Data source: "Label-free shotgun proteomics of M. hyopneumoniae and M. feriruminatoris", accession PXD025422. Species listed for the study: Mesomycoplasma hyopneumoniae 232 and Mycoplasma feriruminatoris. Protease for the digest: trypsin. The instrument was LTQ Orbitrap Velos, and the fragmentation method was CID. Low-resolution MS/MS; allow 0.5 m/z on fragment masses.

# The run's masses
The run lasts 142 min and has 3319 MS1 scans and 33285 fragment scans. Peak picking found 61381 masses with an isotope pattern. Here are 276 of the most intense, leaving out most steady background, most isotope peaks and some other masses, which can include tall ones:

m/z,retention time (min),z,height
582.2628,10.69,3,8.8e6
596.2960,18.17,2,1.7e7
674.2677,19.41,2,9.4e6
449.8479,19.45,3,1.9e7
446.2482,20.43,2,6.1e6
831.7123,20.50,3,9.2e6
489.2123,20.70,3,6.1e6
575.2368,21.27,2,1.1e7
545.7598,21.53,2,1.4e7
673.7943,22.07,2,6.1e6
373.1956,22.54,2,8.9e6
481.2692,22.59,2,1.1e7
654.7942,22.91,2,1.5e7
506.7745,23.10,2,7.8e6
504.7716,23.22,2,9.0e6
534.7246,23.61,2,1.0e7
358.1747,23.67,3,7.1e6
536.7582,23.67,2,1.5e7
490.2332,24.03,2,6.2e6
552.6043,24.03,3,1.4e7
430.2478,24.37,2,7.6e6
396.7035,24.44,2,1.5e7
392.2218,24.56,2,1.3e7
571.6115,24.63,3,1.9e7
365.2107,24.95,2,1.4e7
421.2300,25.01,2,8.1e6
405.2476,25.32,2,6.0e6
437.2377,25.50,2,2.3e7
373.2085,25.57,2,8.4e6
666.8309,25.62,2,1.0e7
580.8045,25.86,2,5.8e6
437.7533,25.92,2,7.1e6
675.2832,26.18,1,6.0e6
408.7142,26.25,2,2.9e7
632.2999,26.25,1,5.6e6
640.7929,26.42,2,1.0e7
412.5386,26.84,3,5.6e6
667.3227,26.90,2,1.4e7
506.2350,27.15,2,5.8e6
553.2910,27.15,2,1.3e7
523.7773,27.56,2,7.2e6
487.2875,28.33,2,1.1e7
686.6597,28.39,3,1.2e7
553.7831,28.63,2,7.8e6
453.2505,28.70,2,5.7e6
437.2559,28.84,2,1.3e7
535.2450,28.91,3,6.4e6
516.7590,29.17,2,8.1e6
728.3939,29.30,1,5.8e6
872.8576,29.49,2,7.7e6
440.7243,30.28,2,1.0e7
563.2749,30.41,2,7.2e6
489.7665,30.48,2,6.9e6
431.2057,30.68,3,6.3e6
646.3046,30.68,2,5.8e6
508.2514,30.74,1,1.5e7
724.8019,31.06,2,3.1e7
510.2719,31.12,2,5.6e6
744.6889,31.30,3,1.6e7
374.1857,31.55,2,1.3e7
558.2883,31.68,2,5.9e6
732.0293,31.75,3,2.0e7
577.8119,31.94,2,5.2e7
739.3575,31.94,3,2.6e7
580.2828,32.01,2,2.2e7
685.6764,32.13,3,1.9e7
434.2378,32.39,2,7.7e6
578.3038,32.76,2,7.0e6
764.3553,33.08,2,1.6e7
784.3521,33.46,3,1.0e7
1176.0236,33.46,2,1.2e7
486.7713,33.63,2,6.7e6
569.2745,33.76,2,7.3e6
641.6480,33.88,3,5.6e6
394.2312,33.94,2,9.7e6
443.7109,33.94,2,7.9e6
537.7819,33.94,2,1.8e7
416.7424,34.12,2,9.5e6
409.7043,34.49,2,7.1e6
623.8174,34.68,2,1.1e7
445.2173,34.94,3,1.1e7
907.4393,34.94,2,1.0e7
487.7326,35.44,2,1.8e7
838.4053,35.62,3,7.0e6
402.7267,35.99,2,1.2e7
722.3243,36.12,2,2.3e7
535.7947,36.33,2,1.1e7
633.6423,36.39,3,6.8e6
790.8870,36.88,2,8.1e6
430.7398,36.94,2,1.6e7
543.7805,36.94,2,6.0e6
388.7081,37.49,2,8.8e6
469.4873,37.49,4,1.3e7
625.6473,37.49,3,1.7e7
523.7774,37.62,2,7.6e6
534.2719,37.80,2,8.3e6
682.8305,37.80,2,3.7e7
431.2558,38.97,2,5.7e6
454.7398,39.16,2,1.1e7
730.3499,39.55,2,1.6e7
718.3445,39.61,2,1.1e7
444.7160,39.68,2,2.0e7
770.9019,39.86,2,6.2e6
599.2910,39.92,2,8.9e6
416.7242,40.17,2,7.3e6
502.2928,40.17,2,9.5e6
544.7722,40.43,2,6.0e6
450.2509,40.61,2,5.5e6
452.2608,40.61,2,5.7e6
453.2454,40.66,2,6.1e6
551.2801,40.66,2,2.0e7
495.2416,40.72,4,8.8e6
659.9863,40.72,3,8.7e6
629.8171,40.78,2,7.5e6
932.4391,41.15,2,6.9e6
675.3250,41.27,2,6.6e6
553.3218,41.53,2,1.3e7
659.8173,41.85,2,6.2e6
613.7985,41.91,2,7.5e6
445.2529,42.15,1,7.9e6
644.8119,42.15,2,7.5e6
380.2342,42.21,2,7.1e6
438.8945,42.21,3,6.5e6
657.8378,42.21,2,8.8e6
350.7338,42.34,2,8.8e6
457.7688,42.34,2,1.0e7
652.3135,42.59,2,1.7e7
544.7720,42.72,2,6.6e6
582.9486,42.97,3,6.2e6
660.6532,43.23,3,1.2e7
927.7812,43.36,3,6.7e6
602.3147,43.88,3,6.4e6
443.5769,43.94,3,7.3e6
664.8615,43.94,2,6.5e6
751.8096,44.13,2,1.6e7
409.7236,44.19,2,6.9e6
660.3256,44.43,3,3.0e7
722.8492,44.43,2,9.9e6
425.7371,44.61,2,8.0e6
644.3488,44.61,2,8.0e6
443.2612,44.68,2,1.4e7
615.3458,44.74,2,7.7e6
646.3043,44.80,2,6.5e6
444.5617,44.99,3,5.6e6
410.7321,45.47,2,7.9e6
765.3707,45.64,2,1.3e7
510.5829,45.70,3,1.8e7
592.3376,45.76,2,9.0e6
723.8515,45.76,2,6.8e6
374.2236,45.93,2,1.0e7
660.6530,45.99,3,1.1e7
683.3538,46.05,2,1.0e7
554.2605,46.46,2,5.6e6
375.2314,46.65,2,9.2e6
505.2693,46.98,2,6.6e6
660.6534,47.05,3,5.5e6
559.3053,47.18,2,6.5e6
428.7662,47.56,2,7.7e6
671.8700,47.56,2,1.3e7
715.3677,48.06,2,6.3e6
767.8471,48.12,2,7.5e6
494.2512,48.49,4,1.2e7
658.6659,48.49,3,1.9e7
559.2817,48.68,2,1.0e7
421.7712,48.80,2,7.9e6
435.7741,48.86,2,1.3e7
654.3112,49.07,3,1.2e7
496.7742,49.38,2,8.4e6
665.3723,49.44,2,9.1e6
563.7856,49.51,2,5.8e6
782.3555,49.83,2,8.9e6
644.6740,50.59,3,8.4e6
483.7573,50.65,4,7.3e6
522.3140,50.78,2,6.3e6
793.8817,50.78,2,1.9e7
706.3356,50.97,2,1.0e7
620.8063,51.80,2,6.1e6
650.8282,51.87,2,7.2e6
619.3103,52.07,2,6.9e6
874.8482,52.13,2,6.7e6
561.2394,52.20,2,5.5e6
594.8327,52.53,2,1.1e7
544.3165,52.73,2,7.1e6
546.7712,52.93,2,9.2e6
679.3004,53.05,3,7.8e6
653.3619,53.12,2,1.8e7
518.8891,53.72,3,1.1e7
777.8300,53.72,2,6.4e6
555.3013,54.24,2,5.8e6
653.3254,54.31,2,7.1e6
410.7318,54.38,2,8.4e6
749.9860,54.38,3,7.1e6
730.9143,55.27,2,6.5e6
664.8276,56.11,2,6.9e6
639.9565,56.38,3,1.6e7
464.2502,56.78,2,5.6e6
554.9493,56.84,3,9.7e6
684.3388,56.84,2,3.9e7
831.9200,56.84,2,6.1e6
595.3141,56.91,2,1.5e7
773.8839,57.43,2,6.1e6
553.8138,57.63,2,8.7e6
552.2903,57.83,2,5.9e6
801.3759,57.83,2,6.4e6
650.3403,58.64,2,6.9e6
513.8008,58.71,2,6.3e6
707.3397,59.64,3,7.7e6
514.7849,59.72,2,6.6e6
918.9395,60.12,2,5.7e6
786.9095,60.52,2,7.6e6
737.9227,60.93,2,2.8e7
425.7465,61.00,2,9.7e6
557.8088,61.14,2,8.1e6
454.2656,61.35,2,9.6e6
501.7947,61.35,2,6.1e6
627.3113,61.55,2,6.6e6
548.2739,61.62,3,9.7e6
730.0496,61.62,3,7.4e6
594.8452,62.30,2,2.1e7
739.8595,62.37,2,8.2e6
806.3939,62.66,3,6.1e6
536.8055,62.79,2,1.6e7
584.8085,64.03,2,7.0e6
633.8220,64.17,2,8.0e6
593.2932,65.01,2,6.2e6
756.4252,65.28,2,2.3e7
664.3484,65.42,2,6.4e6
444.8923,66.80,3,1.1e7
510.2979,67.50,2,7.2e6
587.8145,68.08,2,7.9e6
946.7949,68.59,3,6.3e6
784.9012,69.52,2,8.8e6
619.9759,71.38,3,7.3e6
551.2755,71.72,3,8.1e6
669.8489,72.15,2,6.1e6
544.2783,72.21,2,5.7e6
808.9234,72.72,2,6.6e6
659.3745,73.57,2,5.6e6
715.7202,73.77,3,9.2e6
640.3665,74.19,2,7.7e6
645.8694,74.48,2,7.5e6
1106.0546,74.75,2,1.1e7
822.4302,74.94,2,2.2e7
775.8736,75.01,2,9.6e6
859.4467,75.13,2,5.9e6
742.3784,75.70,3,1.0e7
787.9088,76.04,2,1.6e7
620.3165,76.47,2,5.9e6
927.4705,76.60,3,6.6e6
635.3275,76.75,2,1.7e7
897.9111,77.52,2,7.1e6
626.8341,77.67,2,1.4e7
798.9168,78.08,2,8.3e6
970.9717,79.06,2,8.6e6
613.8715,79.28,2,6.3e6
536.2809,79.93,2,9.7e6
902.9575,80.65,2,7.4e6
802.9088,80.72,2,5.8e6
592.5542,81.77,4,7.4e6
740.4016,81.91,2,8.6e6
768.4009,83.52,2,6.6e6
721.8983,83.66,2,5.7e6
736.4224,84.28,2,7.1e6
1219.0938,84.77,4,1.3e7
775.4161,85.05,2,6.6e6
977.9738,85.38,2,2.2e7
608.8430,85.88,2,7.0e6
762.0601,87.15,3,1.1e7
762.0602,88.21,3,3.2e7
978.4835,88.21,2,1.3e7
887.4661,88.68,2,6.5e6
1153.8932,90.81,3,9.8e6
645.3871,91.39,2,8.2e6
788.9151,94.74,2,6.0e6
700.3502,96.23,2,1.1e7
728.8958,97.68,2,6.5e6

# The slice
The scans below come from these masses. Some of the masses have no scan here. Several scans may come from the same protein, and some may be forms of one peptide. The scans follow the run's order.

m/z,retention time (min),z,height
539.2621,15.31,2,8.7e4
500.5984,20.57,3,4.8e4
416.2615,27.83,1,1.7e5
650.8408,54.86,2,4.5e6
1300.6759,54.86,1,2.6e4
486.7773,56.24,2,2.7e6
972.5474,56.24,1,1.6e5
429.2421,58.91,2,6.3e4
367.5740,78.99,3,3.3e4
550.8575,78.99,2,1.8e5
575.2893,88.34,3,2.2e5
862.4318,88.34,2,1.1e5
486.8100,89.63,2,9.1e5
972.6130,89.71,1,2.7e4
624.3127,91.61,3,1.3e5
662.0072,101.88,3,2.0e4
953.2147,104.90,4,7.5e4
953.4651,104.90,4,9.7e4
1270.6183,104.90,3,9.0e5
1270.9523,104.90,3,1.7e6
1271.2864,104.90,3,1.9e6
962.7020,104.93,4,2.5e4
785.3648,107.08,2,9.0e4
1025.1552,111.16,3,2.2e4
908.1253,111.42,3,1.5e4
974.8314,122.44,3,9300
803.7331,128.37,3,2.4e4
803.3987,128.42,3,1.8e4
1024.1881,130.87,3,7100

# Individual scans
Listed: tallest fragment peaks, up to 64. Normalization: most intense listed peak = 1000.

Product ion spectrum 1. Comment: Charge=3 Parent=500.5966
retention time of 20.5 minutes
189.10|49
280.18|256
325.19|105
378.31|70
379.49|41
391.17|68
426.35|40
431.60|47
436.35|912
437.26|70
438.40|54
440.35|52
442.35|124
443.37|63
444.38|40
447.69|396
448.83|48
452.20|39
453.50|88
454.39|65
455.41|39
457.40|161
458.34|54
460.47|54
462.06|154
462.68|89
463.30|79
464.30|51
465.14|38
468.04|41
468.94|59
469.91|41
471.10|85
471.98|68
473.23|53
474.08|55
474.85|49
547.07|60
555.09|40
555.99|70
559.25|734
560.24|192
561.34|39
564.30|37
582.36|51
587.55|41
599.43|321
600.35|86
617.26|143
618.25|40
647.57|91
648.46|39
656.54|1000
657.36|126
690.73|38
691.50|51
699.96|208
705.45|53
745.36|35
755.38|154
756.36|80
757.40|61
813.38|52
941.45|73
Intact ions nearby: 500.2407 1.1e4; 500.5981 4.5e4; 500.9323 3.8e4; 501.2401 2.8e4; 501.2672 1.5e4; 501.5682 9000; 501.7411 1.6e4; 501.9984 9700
Suggested sequence: TSNSQVKPVPASER
Confidence: near certain, 99%
Assigned peaks: 189.10 = b2, 280.18 = y5++, 378.31 = y7++, 391.17 = y3, 442.35 = y8++, 462.06 = y4, 462.68 = b9-NH3++ or b9-H2O++, 471.10 = b9++, 559.25 = y5, 560.24 = y5 M+1, 599.43 = y11++, 617.26 = b6, 618.25 = b6 M+1, 647.57 = y12-H2O++, 656.54 = y12++, 699.96 = y13++, 745.36 = b7, 755.38 = y7, 756.36 = y7 M+1, 941.45 = b9

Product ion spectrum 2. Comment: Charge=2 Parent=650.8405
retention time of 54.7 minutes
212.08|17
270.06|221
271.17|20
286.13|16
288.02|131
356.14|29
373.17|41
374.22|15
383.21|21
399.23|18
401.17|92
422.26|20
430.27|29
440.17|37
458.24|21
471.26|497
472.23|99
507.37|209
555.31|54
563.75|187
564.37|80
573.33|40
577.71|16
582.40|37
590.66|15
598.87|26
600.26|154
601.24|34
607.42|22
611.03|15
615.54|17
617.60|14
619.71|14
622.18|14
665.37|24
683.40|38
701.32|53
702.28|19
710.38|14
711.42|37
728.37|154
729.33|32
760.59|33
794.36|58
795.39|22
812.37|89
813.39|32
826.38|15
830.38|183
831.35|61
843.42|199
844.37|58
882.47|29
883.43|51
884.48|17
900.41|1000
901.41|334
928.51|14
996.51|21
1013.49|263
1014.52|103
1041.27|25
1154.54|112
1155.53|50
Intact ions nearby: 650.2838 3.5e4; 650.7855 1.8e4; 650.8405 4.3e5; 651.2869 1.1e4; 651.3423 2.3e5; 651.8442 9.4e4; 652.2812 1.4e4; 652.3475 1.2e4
Suggested sequence: SSILGDQEPNIK
Confidence: near certain, 99%
Assigned peaks: 270.06 = b3-H2O, 288.02 = b3, 373.17 = a4, 383.21 = b4-H2O, 401.17 = b4, 422.26 = y7++, 430.27 = a5, 440.17 = b5-H2O, 458.24 = b5, 471.26 = y4, 472.23 = y4 M+1, 507.37 = y9++, 563.75 = y10++, 573.33 = b6, 600.26 = y5, 601.24 = y5 M+1, 607.42 = y11++, 683.40 = b7-H2O, 701.32 = b7, 702.28 = b7 M+1, 710.38 = y6-H2O, 711.42 = y6-NH3, 728.37 = y6, 729.33 = y6 M+1, 812.37 = b8-H2O, 830.38 = b8, 831.35 = b8 M+1, 843.42 = y7, 844.37 = y7 M+1, 882.47 = y8-H2O, 883.43 = y8-NH3, 884.48 = y8-NH3 M+1, 900.41 = y8, 901.41 = y8 M+1, 996.51 = y9-NH3, 1013.49 = y9, 1014.52 = y9 M+1, 1154.54 = b11, 1155.53 = b11 M+1

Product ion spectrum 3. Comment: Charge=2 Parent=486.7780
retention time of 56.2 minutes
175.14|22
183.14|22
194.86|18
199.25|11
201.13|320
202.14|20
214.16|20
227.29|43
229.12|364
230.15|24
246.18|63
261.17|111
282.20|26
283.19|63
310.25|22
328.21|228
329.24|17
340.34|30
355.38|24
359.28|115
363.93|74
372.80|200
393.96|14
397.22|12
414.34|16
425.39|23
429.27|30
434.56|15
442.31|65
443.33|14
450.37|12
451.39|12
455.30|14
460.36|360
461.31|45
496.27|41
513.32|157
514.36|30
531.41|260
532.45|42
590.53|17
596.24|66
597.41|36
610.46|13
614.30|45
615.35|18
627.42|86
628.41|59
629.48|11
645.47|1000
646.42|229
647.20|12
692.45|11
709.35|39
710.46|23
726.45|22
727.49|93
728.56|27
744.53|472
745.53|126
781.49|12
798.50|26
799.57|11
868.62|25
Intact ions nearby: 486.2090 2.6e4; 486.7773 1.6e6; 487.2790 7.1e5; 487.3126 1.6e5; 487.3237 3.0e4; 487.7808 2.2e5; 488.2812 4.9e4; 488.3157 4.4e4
Suggested sequence: DLVNATLAR
Confidence: near certain, 99%
Assigned peaks: 175.14 = y1, 201.13 = a2, 229.12 = b2, 246.18 = y2, 310.25 = b3-H2O, 328.21 = b3, 359.28 = y3, 372.80 = y7++, 460.36 = y4, 461.31 = y4 M+1, 496.27 = b5-NH3, 513.32 = b5, 531.41 = y5, 532.45 = y5 M+1, 614.30 = b6, 615.35 = b6 M+1, 627.42 = y6-H2O, 645.47 = y6, 646.42 = y6 M+1, 709.35 = b7-H2O, 726.45 = y7-H2O, 727.49 = b7, 728.56 = b7 M+1, 744.53 = y7, 745.53 = y7 M+1, 798.50 = b8, 799.57 = b8 M+1

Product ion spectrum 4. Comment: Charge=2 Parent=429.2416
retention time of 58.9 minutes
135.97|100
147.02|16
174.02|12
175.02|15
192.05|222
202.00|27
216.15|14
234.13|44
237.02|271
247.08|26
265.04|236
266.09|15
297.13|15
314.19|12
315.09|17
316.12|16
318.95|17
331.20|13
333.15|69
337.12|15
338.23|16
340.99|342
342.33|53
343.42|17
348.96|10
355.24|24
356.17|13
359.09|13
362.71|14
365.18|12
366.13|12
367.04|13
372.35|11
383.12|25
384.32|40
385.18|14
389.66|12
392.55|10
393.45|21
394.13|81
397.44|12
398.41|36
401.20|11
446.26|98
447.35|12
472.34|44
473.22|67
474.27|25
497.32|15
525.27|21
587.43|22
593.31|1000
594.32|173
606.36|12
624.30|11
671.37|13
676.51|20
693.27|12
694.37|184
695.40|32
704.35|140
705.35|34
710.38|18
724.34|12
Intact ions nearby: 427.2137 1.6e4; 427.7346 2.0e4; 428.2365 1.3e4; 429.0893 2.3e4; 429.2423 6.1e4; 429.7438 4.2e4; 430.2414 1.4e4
Suggested sequence: YTFLVSK
Confidence: near certain, 99%
Assigned peaks: 234.13 = y2, 237.02 = a2, 247.08 = b2-H2O, 265.04 = b2, 333.15 = y3, 394.13 = b3-H2O, 446.26 = y4, 447.35 = y4 M+1, 525.27 = b4, 593.31 = y5, 594.32 = y5 M+1, 694.37 = y6, 695.40 = y6 M+1

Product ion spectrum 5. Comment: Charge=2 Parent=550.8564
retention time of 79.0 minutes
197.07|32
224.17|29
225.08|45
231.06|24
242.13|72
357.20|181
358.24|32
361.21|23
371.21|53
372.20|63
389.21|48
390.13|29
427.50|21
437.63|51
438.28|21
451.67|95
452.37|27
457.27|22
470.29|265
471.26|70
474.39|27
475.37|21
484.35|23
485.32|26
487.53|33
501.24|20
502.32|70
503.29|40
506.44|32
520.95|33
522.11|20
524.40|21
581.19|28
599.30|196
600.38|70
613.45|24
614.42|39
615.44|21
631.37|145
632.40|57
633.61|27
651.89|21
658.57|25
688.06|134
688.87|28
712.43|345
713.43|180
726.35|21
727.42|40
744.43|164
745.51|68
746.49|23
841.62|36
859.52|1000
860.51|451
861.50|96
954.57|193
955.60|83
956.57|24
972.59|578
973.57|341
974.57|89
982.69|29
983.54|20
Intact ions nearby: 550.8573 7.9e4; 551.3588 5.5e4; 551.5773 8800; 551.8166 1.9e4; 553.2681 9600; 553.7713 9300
Suggested sequence: KLFIELPIK
Confidence: near certain, 99%
Assigned peaks: 224.17 = b2-H2O, 225.08 = b2-NH3, 357.20 = y3, 358.24 = y3 M+1, 361.21 = a3, 371.21 = b3-H2O, 372.20 = b3-NH3, 389.21 = b3, 470.29 = y4, 471.26 = y4 M+1, 484.35 = b4-H2O, 485.32 = b4-NH3, 502.32 = b4, 599.30 = y5, 600.38 = y5 M+1, 614.42 = b5-NH3, 631.37 = b5, 632.40 = b5 M+1, 712.43 = y6, 713.43 = y6 M+1, 726.35 = b6-H2O, 727.42 = b6-NH3, 744.43 = b6, 745.51 = b6 M+1, 859.52 = y7, 860.51 = y7 M+1, 954.57 = b8, 972.59 = y8, 973.57 = y8 M+1

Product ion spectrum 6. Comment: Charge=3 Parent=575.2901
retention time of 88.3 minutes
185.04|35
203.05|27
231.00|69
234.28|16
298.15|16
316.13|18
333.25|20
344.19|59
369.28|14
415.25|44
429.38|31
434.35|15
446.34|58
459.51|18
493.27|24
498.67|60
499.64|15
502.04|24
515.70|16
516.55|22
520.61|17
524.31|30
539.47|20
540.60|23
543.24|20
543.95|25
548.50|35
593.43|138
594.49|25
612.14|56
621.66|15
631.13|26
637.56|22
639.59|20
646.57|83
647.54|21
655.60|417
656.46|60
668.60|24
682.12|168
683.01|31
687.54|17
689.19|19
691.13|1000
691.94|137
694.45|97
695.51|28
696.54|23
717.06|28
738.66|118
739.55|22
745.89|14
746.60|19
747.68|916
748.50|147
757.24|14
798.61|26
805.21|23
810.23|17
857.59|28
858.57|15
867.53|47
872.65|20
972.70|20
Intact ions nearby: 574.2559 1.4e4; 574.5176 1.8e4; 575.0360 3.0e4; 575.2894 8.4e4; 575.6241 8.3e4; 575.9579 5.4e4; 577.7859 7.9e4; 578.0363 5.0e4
Relative to scan 4, this peptide measures about 866.38 Da heavier. The peaks in common include scan 4's y3, y4, y5 and y6.
Suggested sequence: DDLASHLDYTFLVSK
Confidence: near certain, 99%
Assigned peaks: 203.05 = a2, 231.00 = b2, 333.25 = y3, 344.19 = b3, 415.25 = b4, 446.34 = y4, 593.43 = y5, 594.49 = y5 M+1, 646.57 = y11-H2O++, 655.60 = y11++, 682.12 = y12-H2O++, 691.13 = y12++, 694.45 = y6, 695.51 = y6 M+1, 738.66 = y13-H2O++, 747.68 = y13++, 805.21 = y14++, 857.59 = y7, 858.57 = y7 M+1, 867.53 = b8

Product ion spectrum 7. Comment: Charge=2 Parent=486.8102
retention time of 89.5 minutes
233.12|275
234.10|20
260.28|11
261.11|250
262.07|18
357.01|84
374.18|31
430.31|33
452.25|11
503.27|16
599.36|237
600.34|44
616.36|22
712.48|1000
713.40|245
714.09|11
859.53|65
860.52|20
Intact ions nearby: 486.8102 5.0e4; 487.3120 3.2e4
Relative to scan 5, this peptide measures about 128.09 Da lighter. The peaks in common include that scan's y5, y6 and y7. Moved by the same mass: scan 5's b3 to 261.11 (b2 here), b4 to 374.18 (b3 here), b5 to 503.27 (b4 here), b6 to 616.36 (b5 here).
Suggested sequence: LFIELPIK
Confidence: near certain, 99%
Assigned peaks: 233.12 = a2, 260.28 = y2, 261.11 = b2, 357.01 = y6++, 374.18 = b3, 430.31 = y7++, 503.27 = b4, 599.36 = y5, 600.34 = y5 M+1, 616.36 = b5, 712.48 = y6, 859.53 = y7, 860.52 = y7 M+1

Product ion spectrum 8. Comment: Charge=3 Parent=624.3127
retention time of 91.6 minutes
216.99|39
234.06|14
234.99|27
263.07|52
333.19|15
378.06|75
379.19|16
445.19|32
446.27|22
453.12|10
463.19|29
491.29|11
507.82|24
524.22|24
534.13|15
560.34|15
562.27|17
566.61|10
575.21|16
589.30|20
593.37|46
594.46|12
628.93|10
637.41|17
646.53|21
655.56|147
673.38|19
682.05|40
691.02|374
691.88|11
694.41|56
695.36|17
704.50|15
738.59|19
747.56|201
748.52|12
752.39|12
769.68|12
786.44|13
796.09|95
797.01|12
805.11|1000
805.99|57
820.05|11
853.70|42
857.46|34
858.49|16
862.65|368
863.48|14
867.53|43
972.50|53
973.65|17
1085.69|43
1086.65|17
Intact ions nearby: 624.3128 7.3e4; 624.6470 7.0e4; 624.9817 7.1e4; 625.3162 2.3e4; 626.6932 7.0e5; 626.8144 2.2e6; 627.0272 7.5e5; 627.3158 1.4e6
Against scan 6, this peptide measures about 147.07 Da heavier. Shared peaks include that scan's y5, y6, y7, y11++, y12++, y13++ and y14++. Moved by the same mass: scan 6's b2 to 378.06 (b3 here).
Suggested sequence: FDDLASHLDYTFLVSK
Confidence: near certain, 99%
Assigned peaks: 263.07 = b2, 378.06 = b3, 379.19 = b3 M+1, 463.19 = a4, 507.82 = b9++, 593.37 = y5, 594.46 = y5 M+1, 646.53 = y11-H2O++, 655.56 = y11++, 691.02 = y12++, 694.41 = y6, 695.36 = y6 M+1, 747.56 = y13++, 796.09 = y14-H2O++, 805.11 = y14++, 857.46 = y7, 858.49 = y7 M+1, 862.65 = y15++, 972.50 = y8, 973.65 = y8 M+1, 1085.69 = y9, 1086.65 = y9 M+1

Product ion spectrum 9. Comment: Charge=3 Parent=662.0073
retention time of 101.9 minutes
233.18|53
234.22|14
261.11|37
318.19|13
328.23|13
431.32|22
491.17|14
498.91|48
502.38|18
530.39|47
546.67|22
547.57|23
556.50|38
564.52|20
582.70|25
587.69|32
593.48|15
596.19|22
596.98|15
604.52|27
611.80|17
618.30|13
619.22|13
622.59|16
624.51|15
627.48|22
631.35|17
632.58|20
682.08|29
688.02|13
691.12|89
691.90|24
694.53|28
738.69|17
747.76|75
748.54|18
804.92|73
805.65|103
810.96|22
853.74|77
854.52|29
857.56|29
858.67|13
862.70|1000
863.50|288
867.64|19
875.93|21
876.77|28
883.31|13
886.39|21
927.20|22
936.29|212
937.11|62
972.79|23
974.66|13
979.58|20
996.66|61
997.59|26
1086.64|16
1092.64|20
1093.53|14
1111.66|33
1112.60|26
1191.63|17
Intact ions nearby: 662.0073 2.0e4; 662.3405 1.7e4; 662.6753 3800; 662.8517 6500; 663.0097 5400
Relative to scan 8, the neutral mass is about 113.08 Da heavier. Recurring here: scan 8's y6, y7, y12++, y13++, y14++ and y15++.
Suggested sequence: LFDDLASHLDYTFLVSK
Confidence: near certain, 99%
Assigned peaks: 233.18 = a2, 261.11 = b2, 604.52 = b5, 691.12 = y12++, 694.53 = y6, 747.76 = y13++, 804.92 = y14++, 857.56 = y7, 858.67 = y7 M+1, 862.70 = y15++, 875.93 = b15++, 936.29 = y16++

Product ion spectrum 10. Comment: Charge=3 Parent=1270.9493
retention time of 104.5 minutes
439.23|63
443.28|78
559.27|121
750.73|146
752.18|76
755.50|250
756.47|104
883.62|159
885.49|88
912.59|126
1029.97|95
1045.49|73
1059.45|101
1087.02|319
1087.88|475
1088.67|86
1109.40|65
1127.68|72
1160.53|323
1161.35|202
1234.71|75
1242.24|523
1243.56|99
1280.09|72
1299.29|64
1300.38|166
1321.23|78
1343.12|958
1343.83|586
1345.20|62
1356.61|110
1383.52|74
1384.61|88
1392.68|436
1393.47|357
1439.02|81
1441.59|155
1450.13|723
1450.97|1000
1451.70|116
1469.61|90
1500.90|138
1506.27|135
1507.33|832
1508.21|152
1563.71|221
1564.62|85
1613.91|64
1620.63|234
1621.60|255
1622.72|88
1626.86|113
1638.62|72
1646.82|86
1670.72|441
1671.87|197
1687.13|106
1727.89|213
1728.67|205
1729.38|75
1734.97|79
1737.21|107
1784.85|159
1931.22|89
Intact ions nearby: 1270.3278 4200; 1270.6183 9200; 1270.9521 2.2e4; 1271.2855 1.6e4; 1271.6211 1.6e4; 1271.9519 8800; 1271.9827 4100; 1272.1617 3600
Compared with scan 1, the neutral mass is about 2311.06 Da heavier. Recurring here: scan 1's y5 and y7. Shifted by that mass, divided by the ion's charge: that scan's b9++ to 1626.86 (b30++ here).
Suggested sequence: DQLDVDLLDVSDYFGGQSETITSN[Deamidated]SQVKPVPASER
Confidence: likely, 65%
Other candidates: DQLDVDLLDVSDYFGGQSETITSNSQ[Deamidated]VKPVPASER (long shot, 25%)
The peaks do not settle the modification site.
Assigned peaks, assuming the first: 559.27 = y5, 755.50 = y7, 756.47 = y7 M+1, 883.62 = y8, 912.59 = b8, 1029.97 = y19++, 1087.02 = y21++, 1109.40 = b10-NH3, 1160.53 = y22++, 1242.24 = y23++, 1343.12 = y25++, 1383.52 = y26-H2O++, 1392.68 = y26++, 1450.13 = y27++, 1500.90 = y14, 1563.71 = y29++, 1613.91 = y15, 1620.63 = y30++ or b14-H2O, 1621.60 = b14-NH3, 1622.72 = b14-NH3 M+1, 1626.86 = b30++, 1638.62 = b14, 1670.72 = y31++, 1727.89 = y32++, 1734.97 = b16-H2O, 1784.85 = y33++, 1931.22 = y18

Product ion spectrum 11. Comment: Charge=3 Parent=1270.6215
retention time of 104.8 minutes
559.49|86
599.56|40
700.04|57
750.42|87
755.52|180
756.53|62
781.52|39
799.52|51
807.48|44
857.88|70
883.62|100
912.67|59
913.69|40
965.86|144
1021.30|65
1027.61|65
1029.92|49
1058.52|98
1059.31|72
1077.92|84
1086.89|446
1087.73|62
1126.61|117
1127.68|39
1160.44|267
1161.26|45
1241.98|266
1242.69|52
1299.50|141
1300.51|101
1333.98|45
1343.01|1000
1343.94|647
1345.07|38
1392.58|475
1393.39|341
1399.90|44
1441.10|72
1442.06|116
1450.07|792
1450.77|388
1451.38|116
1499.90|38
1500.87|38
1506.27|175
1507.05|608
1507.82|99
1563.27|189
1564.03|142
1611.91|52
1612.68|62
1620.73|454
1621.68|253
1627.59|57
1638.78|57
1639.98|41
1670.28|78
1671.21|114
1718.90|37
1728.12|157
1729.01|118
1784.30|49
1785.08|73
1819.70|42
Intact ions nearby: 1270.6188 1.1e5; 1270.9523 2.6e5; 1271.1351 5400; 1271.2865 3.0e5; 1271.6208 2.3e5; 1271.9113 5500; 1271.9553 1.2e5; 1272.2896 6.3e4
Relative to scan 1, this peptide measures about 2310.07 Da heavier. Recurring here: that scan's y5, y7 and y11++.
Suggested sequence: DQLDVDLLDVSDYFGGQSETITSNSQVKPVPASER
Confidence: near certain, 99%
Assigned peaks: 559.49 = y5, 599.56 = y11++, 750.42 = y14++, 755.52 = y7, 756.53 = y7 M+1, 781.52 = b7-H2O, 799.52 = b7, 883.62 = y8, 965.86 = y18++, 1027.61 = b9, 1058.52 = y20++, 1077.92 = y21-H2O++ or y21-NH3++, 1086.89 = y21++, 1126.61 = b10, 1127.68 = b10 M+1, 1160.44 = y22++, 1241.98 = y23++, 1299.50 = y24++, 1343.01 = y25++, 1392.58 = y26++, 1450.07 = y27++, 1499.90 = y14, 1500.87 = y14 M+1, 1506.27 = y28++, 1563.27 = y29++, 1612.68 = y15, 1620.73 = y30++ or b14-H2O, 1638.78 = b14

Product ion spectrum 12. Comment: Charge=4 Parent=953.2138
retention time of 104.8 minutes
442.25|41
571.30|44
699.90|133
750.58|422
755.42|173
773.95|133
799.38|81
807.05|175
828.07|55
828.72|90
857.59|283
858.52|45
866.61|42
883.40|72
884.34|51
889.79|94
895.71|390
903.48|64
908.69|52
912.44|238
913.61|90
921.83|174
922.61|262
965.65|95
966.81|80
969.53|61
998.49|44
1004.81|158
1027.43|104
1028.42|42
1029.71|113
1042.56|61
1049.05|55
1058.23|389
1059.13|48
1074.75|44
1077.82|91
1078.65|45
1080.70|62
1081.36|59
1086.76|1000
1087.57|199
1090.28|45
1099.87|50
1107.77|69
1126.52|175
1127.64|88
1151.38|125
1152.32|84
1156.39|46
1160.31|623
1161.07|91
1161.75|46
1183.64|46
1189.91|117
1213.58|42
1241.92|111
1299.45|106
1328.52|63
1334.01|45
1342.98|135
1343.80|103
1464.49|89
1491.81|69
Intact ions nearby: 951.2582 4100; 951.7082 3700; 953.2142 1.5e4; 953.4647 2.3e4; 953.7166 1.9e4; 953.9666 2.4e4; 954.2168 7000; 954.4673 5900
Same neutral mass as scan 11, at another charge and at about the same time. Shared peaks include scan 11's y14++, y18++, y20++, y21++, y22++, y23++, y24++ and y25++.
Suggested sequence: DQLDVDLLDVSDYFGGQSETITSNSQVKPVPASER
Confidence: near certain, 99%
Assigned peaks: 442.25 = y8++, 571.30 = b5, 699.90 = y13++ or y20-H2O+++, 750.58 = y14++, 755.42 = y7, 773.95 = y22+++, 799.38 = b7, 807.05 = y15++, 857.59 = y16++, 883.40 = y8, 884.34 = y8 M+1, 895.71 = y25+++, 912.44 = b8, 913.61 = b8 M+1, 921.83 = y17++, 965.65 = y18++, 1004.81 = y28+++, 1027.43 = b9, 1028.42 = b9 M+1, 1029.71 = y19++, 1058.23 = y20++, 1080.70 = y30+++, 1086.76 = y21++, 1126.52 = b10, 1127.64 = b10 M+1, 1160.31 = y22++, 1189.91 = y33+++, 1213.58 = b11, 1241.92 = y23++, 1299.45 = y24++, 1328.52 = b12, 1342.98 = y25++, 1464.49 = b27++, 1491.81 = b13

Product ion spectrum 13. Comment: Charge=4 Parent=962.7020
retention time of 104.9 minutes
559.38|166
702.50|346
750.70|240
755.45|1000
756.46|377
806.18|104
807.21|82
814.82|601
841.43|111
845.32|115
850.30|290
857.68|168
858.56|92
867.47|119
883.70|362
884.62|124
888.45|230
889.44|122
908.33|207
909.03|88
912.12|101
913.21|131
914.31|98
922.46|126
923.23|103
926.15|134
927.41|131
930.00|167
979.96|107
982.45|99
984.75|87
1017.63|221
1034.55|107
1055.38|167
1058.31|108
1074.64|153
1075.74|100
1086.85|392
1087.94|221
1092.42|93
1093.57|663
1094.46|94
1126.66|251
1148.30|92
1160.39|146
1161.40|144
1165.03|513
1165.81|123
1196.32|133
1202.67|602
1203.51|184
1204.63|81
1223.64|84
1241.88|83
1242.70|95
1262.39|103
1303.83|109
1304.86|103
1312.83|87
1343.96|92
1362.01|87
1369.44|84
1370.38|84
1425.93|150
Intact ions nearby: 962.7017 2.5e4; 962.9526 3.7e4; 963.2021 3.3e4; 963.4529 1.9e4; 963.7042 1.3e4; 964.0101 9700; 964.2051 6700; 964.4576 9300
Suggested sequence: none found

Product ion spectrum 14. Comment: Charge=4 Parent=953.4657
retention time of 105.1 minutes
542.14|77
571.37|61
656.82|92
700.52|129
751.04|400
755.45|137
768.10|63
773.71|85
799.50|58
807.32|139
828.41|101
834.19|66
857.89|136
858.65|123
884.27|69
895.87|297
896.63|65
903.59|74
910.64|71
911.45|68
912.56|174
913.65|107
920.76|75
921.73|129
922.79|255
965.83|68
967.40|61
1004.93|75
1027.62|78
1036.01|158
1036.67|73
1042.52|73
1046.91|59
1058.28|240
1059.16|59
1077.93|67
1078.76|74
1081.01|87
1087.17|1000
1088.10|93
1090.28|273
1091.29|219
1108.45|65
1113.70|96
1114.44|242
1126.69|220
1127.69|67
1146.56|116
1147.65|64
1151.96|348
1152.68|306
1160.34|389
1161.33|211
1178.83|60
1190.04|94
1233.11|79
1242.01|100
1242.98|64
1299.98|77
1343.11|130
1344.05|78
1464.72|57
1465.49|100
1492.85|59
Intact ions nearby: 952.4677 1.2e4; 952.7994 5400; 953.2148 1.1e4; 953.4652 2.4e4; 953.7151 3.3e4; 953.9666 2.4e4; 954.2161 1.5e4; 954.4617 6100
Against scan 11, the neutral mass is about 0.99 Da heavier. The peaks in common include scan 11's b7, b9, b10, y7, y21++, y22++, y24++ and y25++.
Suggested sequence: DQLDVDLLDVSDYFGGQSETITSN[Deamidated]SQVKPVPASER
Confidence: likely, 70%
Other candidates: DQLDVDLLDVSDYFGGQSETITSNSQ[Deamidated]VKPVPASER (long shot, 25%)
The peaks do not settle the modification site.
Assigned peaks, assuming the first: 571.37 = b5, 751.04 = y14++, 755.45 = y7, 799.50 = b7, 895.87 = y25+++, 912.56 = b8, 913.65 = b8 M+1, 922.79 = y17++, 1027.62 = b9, 1081.01 = y30+++, 1087.17 = y21++, 1126.69 = b10, 1127.69 = b10 M+1, 1152.68 = y32+++, 1160.34 = y22++, 1190.04 = y33+++, 1299.98 = y24++, 1343.11 = y25++, 1464.72 = b27++

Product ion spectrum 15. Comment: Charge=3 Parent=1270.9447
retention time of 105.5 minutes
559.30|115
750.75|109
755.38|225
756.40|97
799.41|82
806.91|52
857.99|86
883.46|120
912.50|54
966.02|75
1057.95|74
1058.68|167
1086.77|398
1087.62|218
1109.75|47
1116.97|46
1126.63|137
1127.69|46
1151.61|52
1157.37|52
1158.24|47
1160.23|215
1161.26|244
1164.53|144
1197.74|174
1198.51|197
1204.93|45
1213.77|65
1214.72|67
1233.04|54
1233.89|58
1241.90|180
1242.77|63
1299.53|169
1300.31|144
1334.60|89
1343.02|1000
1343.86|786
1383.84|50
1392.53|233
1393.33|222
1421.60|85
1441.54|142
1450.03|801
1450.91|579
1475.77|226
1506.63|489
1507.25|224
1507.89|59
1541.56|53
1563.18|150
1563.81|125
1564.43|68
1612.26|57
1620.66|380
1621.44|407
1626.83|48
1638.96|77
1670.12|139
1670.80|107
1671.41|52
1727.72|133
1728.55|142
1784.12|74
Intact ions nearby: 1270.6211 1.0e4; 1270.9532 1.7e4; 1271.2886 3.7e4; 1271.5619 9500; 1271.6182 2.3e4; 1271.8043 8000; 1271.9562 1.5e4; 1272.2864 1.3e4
Against scan 11, this peptide measures about 0.97 Da heavier. Shared peaks include that scan's y20++, y21++, y24++, y25++, y26++, y27++, y28++ and y29++.
Suggested sequence: DQLDVDLLDVSDYFGGQSETITSN[Deamidated]SQVKPVPASER
Confidence: likely, 70%
Other candidates: DQLDVDLLDVSDYFGGQSETITSNSQ[Deamidated]VKPVPASER (long shot, 15%)
The peaks do not settle the modification site.
Assigned peaks, assuming the first: 559.30 = y5, 755.38 = y7, 756.40 = y7 M+1, 799.41 = b7, 857.99 = y16++, 883.46 = y8, 912.50 = b8, 966.02 = y18++, 1058.68 = y20++, 1086.77 = y21++, 1126.63 = b10, 1127.69 = b10 M+1, 1151.61 = y22-H2O++, 1197.74 = y11, 1213.77 = b11, 1299.53 = y24++, 1334.60 = y25-NH3++ or y25-H2O++, 1343.02 = y25++, 1383.84 = y26-H2O++, 1392.53 = y26++, 1450.03 = y27++, 1506.63 = y28++, 1563.18 = y29++, 1620.66 = y30++ or b14-H2O, 1626.83 = b30++, 1638.96 = b14, 1670.12 = y31++, 1727.72 = y32++

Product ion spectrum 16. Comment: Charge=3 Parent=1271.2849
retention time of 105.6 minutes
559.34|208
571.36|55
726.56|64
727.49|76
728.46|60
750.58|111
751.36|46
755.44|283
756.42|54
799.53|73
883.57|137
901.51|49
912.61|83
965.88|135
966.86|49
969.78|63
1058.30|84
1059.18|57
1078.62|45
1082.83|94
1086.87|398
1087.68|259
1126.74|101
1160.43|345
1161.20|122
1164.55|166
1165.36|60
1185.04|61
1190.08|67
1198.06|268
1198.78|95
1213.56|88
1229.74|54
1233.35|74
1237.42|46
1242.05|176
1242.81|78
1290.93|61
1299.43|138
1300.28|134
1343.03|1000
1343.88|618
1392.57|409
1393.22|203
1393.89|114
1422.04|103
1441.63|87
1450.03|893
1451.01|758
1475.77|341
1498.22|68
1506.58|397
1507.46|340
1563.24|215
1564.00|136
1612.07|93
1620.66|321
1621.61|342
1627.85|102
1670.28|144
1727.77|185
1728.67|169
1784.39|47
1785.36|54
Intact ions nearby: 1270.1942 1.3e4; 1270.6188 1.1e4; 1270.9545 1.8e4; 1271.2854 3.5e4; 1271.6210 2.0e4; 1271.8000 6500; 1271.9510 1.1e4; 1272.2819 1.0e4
Suggested sequence: DQLDVDLLDVSDYFGGQSETITSN[Deamidated]SQVKPVPASER isolated at M+1
Confidence: toss-up, 60%
Other candidates: DQLDVDLLDVSDYFGGQSETITSNSQ[Deamidated]VKPVPASER isolated at M+1 (long shot, 20%); DQLDVDLLDVSDYFGGQ[Deamidated]SETITSNSQVKPVPASER isolated at M+1 (long shot, 10%)
Assigned peaks, assuming the first: 559.34 = y5, 571.36 = b5, 755.44 = y7, 756.42 = y7 M+1, 799.53 = b7, 883.57 = y8, 912.61 = b8, 965.88 = y18++, 1086.87 = y21++, 1126.74 = b10, 1160.43 = y22++, 1190.08 = y33+++, 1213.56 = b11, 1242.05 = y23++, 1299.43 = y24++ or b24-NH3++, 1343.03 = y25++, 1392.57 = y26++, 1450.03 = y27++, 1506.58 = y28++, 1563.24 = y29++, 1612.07 = y30-H2O++, 1620.66 = y30++ or b14-H2O, 1670.28 = y31++, 1727.77 = y32++, 1784.39 = y33++

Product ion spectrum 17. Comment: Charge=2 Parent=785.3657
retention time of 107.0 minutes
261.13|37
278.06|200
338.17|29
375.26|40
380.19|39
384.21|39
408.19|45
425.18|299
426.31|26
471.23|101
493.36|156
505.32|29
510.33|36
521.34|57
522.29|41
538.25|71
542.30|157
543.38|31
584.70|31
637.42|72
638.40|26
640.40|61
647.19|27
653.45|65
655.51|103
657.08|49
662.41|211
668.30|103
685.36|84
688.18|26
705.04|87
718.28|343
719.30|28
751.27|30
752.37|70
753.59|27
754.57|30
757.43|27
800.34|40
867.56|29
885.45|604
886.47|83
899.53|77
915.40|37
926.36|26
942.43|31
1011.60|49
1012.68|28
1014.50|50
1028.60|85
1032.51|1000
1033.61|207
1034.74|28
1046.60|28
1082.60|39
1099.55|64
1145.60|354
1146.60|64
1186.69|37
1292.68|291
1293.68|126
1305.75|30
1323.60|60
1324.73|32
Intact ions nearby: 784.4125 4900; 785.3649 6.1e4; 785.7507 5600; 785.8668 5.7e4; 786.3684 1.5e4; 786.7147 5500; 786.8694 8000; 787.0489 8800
Suggested sequence: YNFLFDDLASHLD
Confidence: near certain, 99%
Assigned peaks: 261.13 = b2-NH3, 278.06 = b2, 384.21 = y3, 408.19 = b3-NH3, 425.18 = b3, 426.31 = b3 M+1, 471.23 = y4, 510.33 = a4, 521.34 = b4-NH3, 538.25 = b4, 542.30 = y5, 543.38 = y5 M+1, 637.42 = y6-H2O, 638.40 = y6-H2O M+1, 655.51 = y6, 662.41 = b11++, 668.30 = b5-NH3, 685.36 = b5, 752.37 = y7-H2O, 800.34 = b6, 885.45 = y8, 886.47 = y8 M+1, 915.40 = b7, 1014.50 = y9-H2O, 1028.60 = b8, 1032.51 = y9, 1033.61 = y9 M+1, 1082.60 = b9-NH3, 1099.55 = b9, 1145.60 = y10, 1146.60 = y10 M+1, 1186.69 = b10, 1292.68 = y11, 1293.68 = y11 M+1, 1305.75 = b11-H2O, 1323.60 = b11, 1324.73 = b11 M+1

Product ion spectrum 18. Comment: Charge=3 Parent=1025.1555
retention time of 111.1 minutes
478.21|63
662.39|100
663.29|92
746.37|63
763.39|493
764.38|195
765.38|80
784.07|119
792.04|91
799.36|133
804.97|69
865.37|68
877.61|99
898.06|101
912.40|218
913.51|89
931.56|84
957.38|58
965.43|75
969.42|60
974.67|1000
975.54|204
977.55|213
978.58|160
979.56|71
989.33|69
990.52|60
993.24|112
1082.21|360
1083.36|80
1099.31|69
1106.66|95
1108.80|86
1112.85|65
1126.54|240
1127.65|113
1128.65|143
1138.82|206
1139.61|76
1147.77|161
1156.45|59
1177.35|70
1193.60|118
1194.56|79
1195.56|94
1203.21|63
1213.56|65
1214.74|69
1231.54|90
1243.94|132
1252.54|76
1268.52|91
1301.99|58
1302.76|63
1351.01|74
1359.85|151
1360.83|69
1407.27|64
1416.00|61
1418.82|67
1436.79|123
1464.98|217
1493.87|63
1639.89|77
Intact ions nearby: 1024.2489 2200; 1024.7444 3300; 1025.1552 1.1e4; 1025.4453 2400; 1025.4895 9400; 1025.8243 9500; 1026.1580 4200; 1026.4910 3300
Against scan 12, the neutral mass is about 736.38 Da lighter. Recurring here: that scan's b7, b8, b10 and b11. Moved by the same mass, divided by the ion's charge: scan 12's y22++ to 792.04 (y15++ here), y25++ to 974.67 (y18++ here).
Suggested sequence: DQLDVDLLDVSDYFGGQSETITSNSQVK
Confidence: near certain, 99%
Assigned peaks: 662.39 = y6, 763.39 = y7, 764.38 = y7 M+1, 792.04 = y15++, 799.36 = b7, 912.40 = b8, 913.51 = b8 M+1, 965.43 = y18-H2O++, 974.67 = y18++, 977.55 = y9, 978.58 = y9 M+1, 1106.66 = y10, 1126.54 = b10, 1127.65 = b10 M+1, 1193.60 = y11, 1195.56 = b11-H2O, 1213.56 = b11

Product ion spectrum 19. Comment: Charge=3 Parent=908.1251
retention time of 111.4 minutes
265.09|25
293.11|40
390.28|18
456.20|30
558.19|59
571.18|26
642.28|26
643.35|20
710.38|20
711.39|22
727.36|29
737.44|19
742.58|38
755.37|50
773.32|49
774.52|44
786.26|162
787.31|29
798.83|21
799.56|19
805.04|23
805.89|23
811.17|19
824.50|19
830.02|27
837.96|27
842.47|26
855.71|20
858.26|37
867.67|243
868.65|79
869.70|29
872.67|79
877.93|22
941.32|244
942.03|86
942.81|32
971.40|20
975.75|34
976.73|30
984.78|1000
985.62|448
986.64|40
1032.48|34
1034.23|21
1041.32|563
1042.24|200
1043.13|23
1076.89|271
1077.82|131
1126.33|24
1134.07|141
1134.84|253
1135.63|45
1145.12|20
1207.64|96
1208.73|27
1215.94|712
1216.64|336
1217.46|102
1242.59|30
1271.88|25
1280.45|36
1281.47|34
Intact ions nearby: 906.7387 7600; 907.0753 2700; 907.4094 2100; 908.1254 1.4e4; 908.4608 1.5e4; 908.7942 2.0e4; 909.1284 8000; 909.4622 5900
Suggested sequence: YEYDALSFYSQLQELVSKPNSIK
Confidence: near certain, 99%
Assigned peaks: 265.09 = a2, 293.11 = b2, 456.20 = b3, 571.18 = b4, 642.28 = b5, 742.58 = y13++, 755.37 = b6, 773.32 = y7, 786.26 = y14++, 842.47 = b7, 867.67 = y15++, 872.67 = y8, 941.32 = y16++, 971.40 = b8-H2O, 984.78 = y17++, 1041.32 = y18++, 1076.89 = y19++, 1134.07 = y20++, 1215.94 = y21++, 1242.59 = y11

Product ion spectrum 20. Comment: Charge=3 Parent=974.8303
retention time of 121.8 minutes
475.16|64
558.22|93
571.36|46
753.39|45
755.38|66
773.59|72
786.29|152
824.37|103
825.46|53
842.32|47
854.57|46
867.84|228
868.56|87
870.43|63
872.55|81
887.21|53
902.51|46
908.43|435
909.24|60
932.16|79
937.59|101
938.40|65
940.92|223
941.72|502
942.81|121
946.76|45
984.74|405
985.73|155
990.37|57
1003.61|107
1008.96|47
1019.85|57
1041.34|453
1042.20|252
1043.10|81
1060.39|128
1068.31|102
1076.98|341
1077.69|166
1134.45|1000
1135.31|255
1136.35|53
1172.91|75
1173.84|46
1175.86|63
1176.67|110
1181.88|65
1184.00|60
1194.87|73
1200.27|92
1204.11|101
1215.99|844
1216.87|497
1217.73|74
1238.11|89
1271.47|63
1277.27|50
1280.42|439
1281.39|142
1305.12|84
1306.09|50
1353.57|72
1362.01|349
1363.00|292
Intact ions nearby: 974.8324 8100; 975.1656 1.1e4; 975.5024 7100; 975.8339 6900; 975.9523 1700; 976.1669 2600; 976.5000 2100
Compared with scan 19, this peptide measures about 200.12 Da heavier. Shared peaks include that scan's y14++, y15++, y16++, y17++, y18++, y19++, y20++ and y21++. Moved by the same mass: scan 19's b5 to 842.32 (b7 here).
Suggested sequence: SLYEYDALSFYSQLQELVSKPNSIK
Confidence: near certain, 99%
Assigned peaks: 475.16 = b4-H2O, 558.22 = y5, 753.39 = b6-H2O, 755.38 = y7-H2O, 773.59 = y7, 786.29 = y14++, 824.37 = b7-H2O, 825.46 = b7-H2O M+1, 842.32 = b7, 854.57 = y8-H2O, 867.84 = y15++, 872.55 = y8, 908.43 = y23+++, 940.92 = y16++, 984.74 = y17++, 1041.34 = y18++, 1076.98 = y19++, 1134.45 = y20++, 1215.99 = y21++, 1280.42 = y22++, 1362.01 = y23++

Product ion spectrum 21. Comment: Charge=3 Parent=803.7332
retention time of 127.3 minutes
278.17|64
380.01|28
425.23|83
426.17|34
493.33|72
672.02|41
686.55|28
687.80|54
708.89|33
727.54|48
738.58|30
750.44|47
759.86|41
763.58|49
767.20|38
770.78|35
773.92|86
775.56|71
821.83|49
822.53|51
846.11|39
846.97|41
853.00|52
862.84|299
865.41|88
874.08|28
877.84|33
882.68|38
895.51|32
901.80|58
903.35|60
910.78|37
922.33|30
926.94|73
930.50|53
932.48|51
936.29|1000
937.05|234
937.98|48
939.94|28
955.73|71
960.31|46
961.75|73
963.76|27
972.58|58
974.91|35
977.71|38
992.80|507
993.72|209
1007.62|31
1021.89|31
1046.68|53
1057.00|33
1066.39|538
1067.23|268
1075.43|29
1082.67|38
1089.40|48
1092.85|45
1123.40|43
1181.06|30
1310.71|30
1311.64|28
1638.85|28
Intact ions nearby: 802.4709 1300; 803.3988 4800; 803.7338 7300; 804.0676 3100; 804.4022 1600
Suggested sequence: YNFLFDDLASHLDYTFLVSK isolated at M+1
Confidence: likely, 70%
Assigned peaks: 278.17 = b2, 425.23 = b3, 862.84 = y15++, 936.29 = y16++, 972.58 = y8, 992.80 = y17++, 1066.39 = y18++

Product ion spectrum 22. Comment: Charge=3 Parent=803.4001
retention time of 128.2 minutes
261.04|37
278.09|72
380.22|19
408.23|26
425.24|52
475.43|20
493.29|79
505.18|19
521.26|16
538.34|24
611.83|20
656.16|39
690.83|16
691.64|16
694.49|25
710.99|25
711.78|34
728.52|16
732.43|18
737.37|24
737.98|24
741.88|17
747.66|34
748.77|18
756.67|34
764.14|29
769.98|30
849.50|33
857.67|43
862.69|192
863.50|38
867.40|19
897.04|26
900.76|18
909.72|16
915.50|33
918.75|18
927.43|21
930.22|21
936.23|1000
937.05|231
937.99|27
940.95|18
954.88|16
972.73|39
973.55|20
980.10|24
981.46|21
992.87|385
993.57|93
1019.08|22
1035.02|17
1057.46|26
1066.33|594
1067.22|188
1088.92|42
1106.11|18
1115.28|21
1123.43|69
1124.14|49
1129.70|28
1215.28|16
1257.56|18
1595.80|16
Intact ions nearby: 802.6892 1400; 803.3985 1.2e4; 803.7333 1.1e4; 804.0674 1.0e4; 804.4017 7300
Against scan 9, the neutral mass is about 424.18 Da heavier. The peaks in common include that scan's y6, y7, y13++, y15++ and y16++.
Suggested sequence: YNFLFDDLASHLDYTFLVSK
Confidence: near certain, 99%
Assigned peaks: 278.09 = b2, 408.23 = b3-NH3, 425.24 = b3, 538.34 = b4, 694.49 = y6, 747.66 = y13++, 857.67 = y7, 862.69 = y15++, 915.50 = b7, 936.23 = y16++, 972.73 = y8, 973.55 = y8 M+1, 992.87 = y17++, 1066.33 = y18++

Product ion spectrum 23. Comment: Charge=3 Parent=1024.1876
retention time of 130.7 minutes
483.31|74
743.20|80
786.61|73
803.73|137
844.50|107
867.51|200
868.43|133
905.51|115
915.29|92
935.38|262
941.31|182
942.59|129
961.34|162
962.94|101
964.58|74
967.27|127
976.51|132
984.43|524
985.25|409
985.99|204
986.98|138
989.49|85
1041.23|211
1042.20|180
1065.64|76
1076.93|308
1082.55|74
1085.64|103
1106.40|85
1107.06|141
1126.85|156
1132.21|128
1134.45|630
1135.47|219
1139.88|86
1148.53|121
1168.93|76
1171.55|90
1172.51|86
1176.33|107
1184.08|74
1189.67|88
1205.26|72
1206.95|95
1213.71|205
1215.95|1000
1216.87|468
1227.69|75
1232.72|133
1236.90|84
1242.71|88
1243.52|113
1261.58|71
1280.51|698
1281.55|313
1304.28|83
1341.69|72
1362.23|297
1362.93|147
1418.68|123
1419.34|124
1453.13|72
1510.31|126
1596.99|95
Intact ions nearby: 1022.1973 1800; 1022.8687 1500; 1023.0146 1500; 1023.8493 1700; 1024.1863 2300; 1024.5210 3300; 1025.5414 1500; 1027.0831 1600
Against scan 20, this peptide measures about 148.07 Da heavier. Recurring here: that scan's y14++, y16++, y19++, y20++, y21++, y22++ and y23++.
Suggested sequence: FSLYEYDALSFYSQLQELVSKPN[Deamidated]SIK
Confidence: likely, 70%
Other candidates: FSLYEYDALSFYSQLQELVSKPNSIK isolated at M+1 (long shot, 10%); FSLYEYDALSFYSQ[Deamidated]LQELVSKPNSIK (long shot, 5%)
Assigned peaks, assuming the first: 483.31 = a4, 743.20 = y13++, 786.61 = y14++, 905.51 = b15-H2O++, 941.31 = y16++, 989.49 = b8, 1076.93 = y19++, 1134.45 = y20++, 1171.55 = b10-H2O, 1189.67 = b10, 1215.95 = y21++, 1243.52 = y11, 1280.51 = y22++, 1362.23 = y23++, 1362.93 = b23++, 1418.68 = y24++

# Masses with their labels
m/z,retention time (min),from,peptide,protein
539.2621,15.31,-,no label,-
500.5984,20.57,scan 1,TSNSQVKPVPASER,mhp493
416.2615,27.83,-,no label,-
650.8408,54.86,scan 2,SSILGDQEPNIK,mhp493
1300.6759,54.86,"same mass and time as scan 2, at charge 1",SSILGDQEPNIK,mhp493
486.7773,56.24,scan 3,DLVNATLAR,mhp493
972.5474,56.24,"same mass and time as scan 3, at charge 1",DLVNATLAR,mhp493
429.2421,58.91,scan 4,YTFLVSK,mhp493
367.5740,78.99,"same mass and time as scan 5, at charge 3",KLFIELPIK,mhp493
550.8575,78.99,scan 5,KLFIELPIK,mhp493
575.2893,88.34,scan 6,DDLASHLDYTFLVSK,mhp493
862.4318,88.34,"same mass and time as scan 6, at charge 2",DDLASHLDYTFLVSK,mhp493
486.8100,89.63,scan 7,LFIELPIK,mhp493
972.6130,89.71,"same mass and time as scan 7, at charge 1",LFIELPIK,mhp493
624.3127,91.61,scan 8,FDDLASHLDYTFLVSK,mhp493
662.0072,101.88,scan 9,LFDDLASHLDYTFLVSK,mhp493
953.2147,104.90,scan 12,DQLDVDLLDVSDYFGGQSETITSNSQVKPVPASER,mhp493
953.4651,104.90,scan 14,DQLDVDLLDVSDYFGGQSETITSN[Deamidated]SQVKPVPASER (site uncertain),mhp493
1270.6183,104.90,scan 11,DQLDVDLLDVSDYFGGQSETITSNSQVKPVPASER,mhp493
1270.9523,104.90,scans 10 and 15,DQLDVDLLDVSDYFGGQSETITSN[Deamidated]SQVKPVPASER (site uncertain),mhp493
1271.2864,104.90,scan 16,DQLDVDLLDVSDYFGGQSETITSN[Deamidated]SQVKPVPASER isolated at M+1 (uncertain),mhp493
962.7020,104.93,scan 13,no label,-
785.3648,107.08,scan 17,YNFLFDDLASHLD,mhp493
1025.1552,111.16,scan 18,DQLDVDLLDVSDYFGGQSETITSNSQVK,mhp493
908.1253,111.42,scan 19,YEYDALSFYSQLQELVSKPNSIK,mhp493
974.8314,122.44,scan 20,SLYEYDALSFYSQLQELVSKPNSIK,mhp493
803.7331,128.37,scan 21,YNFLFDDLASHLDYTFLVSK isolated at M+1 (uncertain),"mhp493, if the peptide is right"
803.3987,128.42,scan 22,YNFLFDDLASHLDYTFLVSK,mhp493
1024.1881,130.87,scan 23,FSLYEYDALSFYSQLQELVSKPN[Deamidated]SIK (modification uncertain),mhp493

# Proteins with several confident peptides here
- Scans 1, 2, 3, 4, 5, 6, 7, 8, 9, 10, 11, 12, 14, 15, 16, 17, 18, 19, 20, 22 and 23: 16 peptides of Uncharacterized protein (mhp493, Q600G2, Mesomycoplasma hyopneumoniae). These scans cover residues 321-355, 375-409, 418-437, 448-456 and 461-472 of its 1879 residues. Scan 21 may belong here too.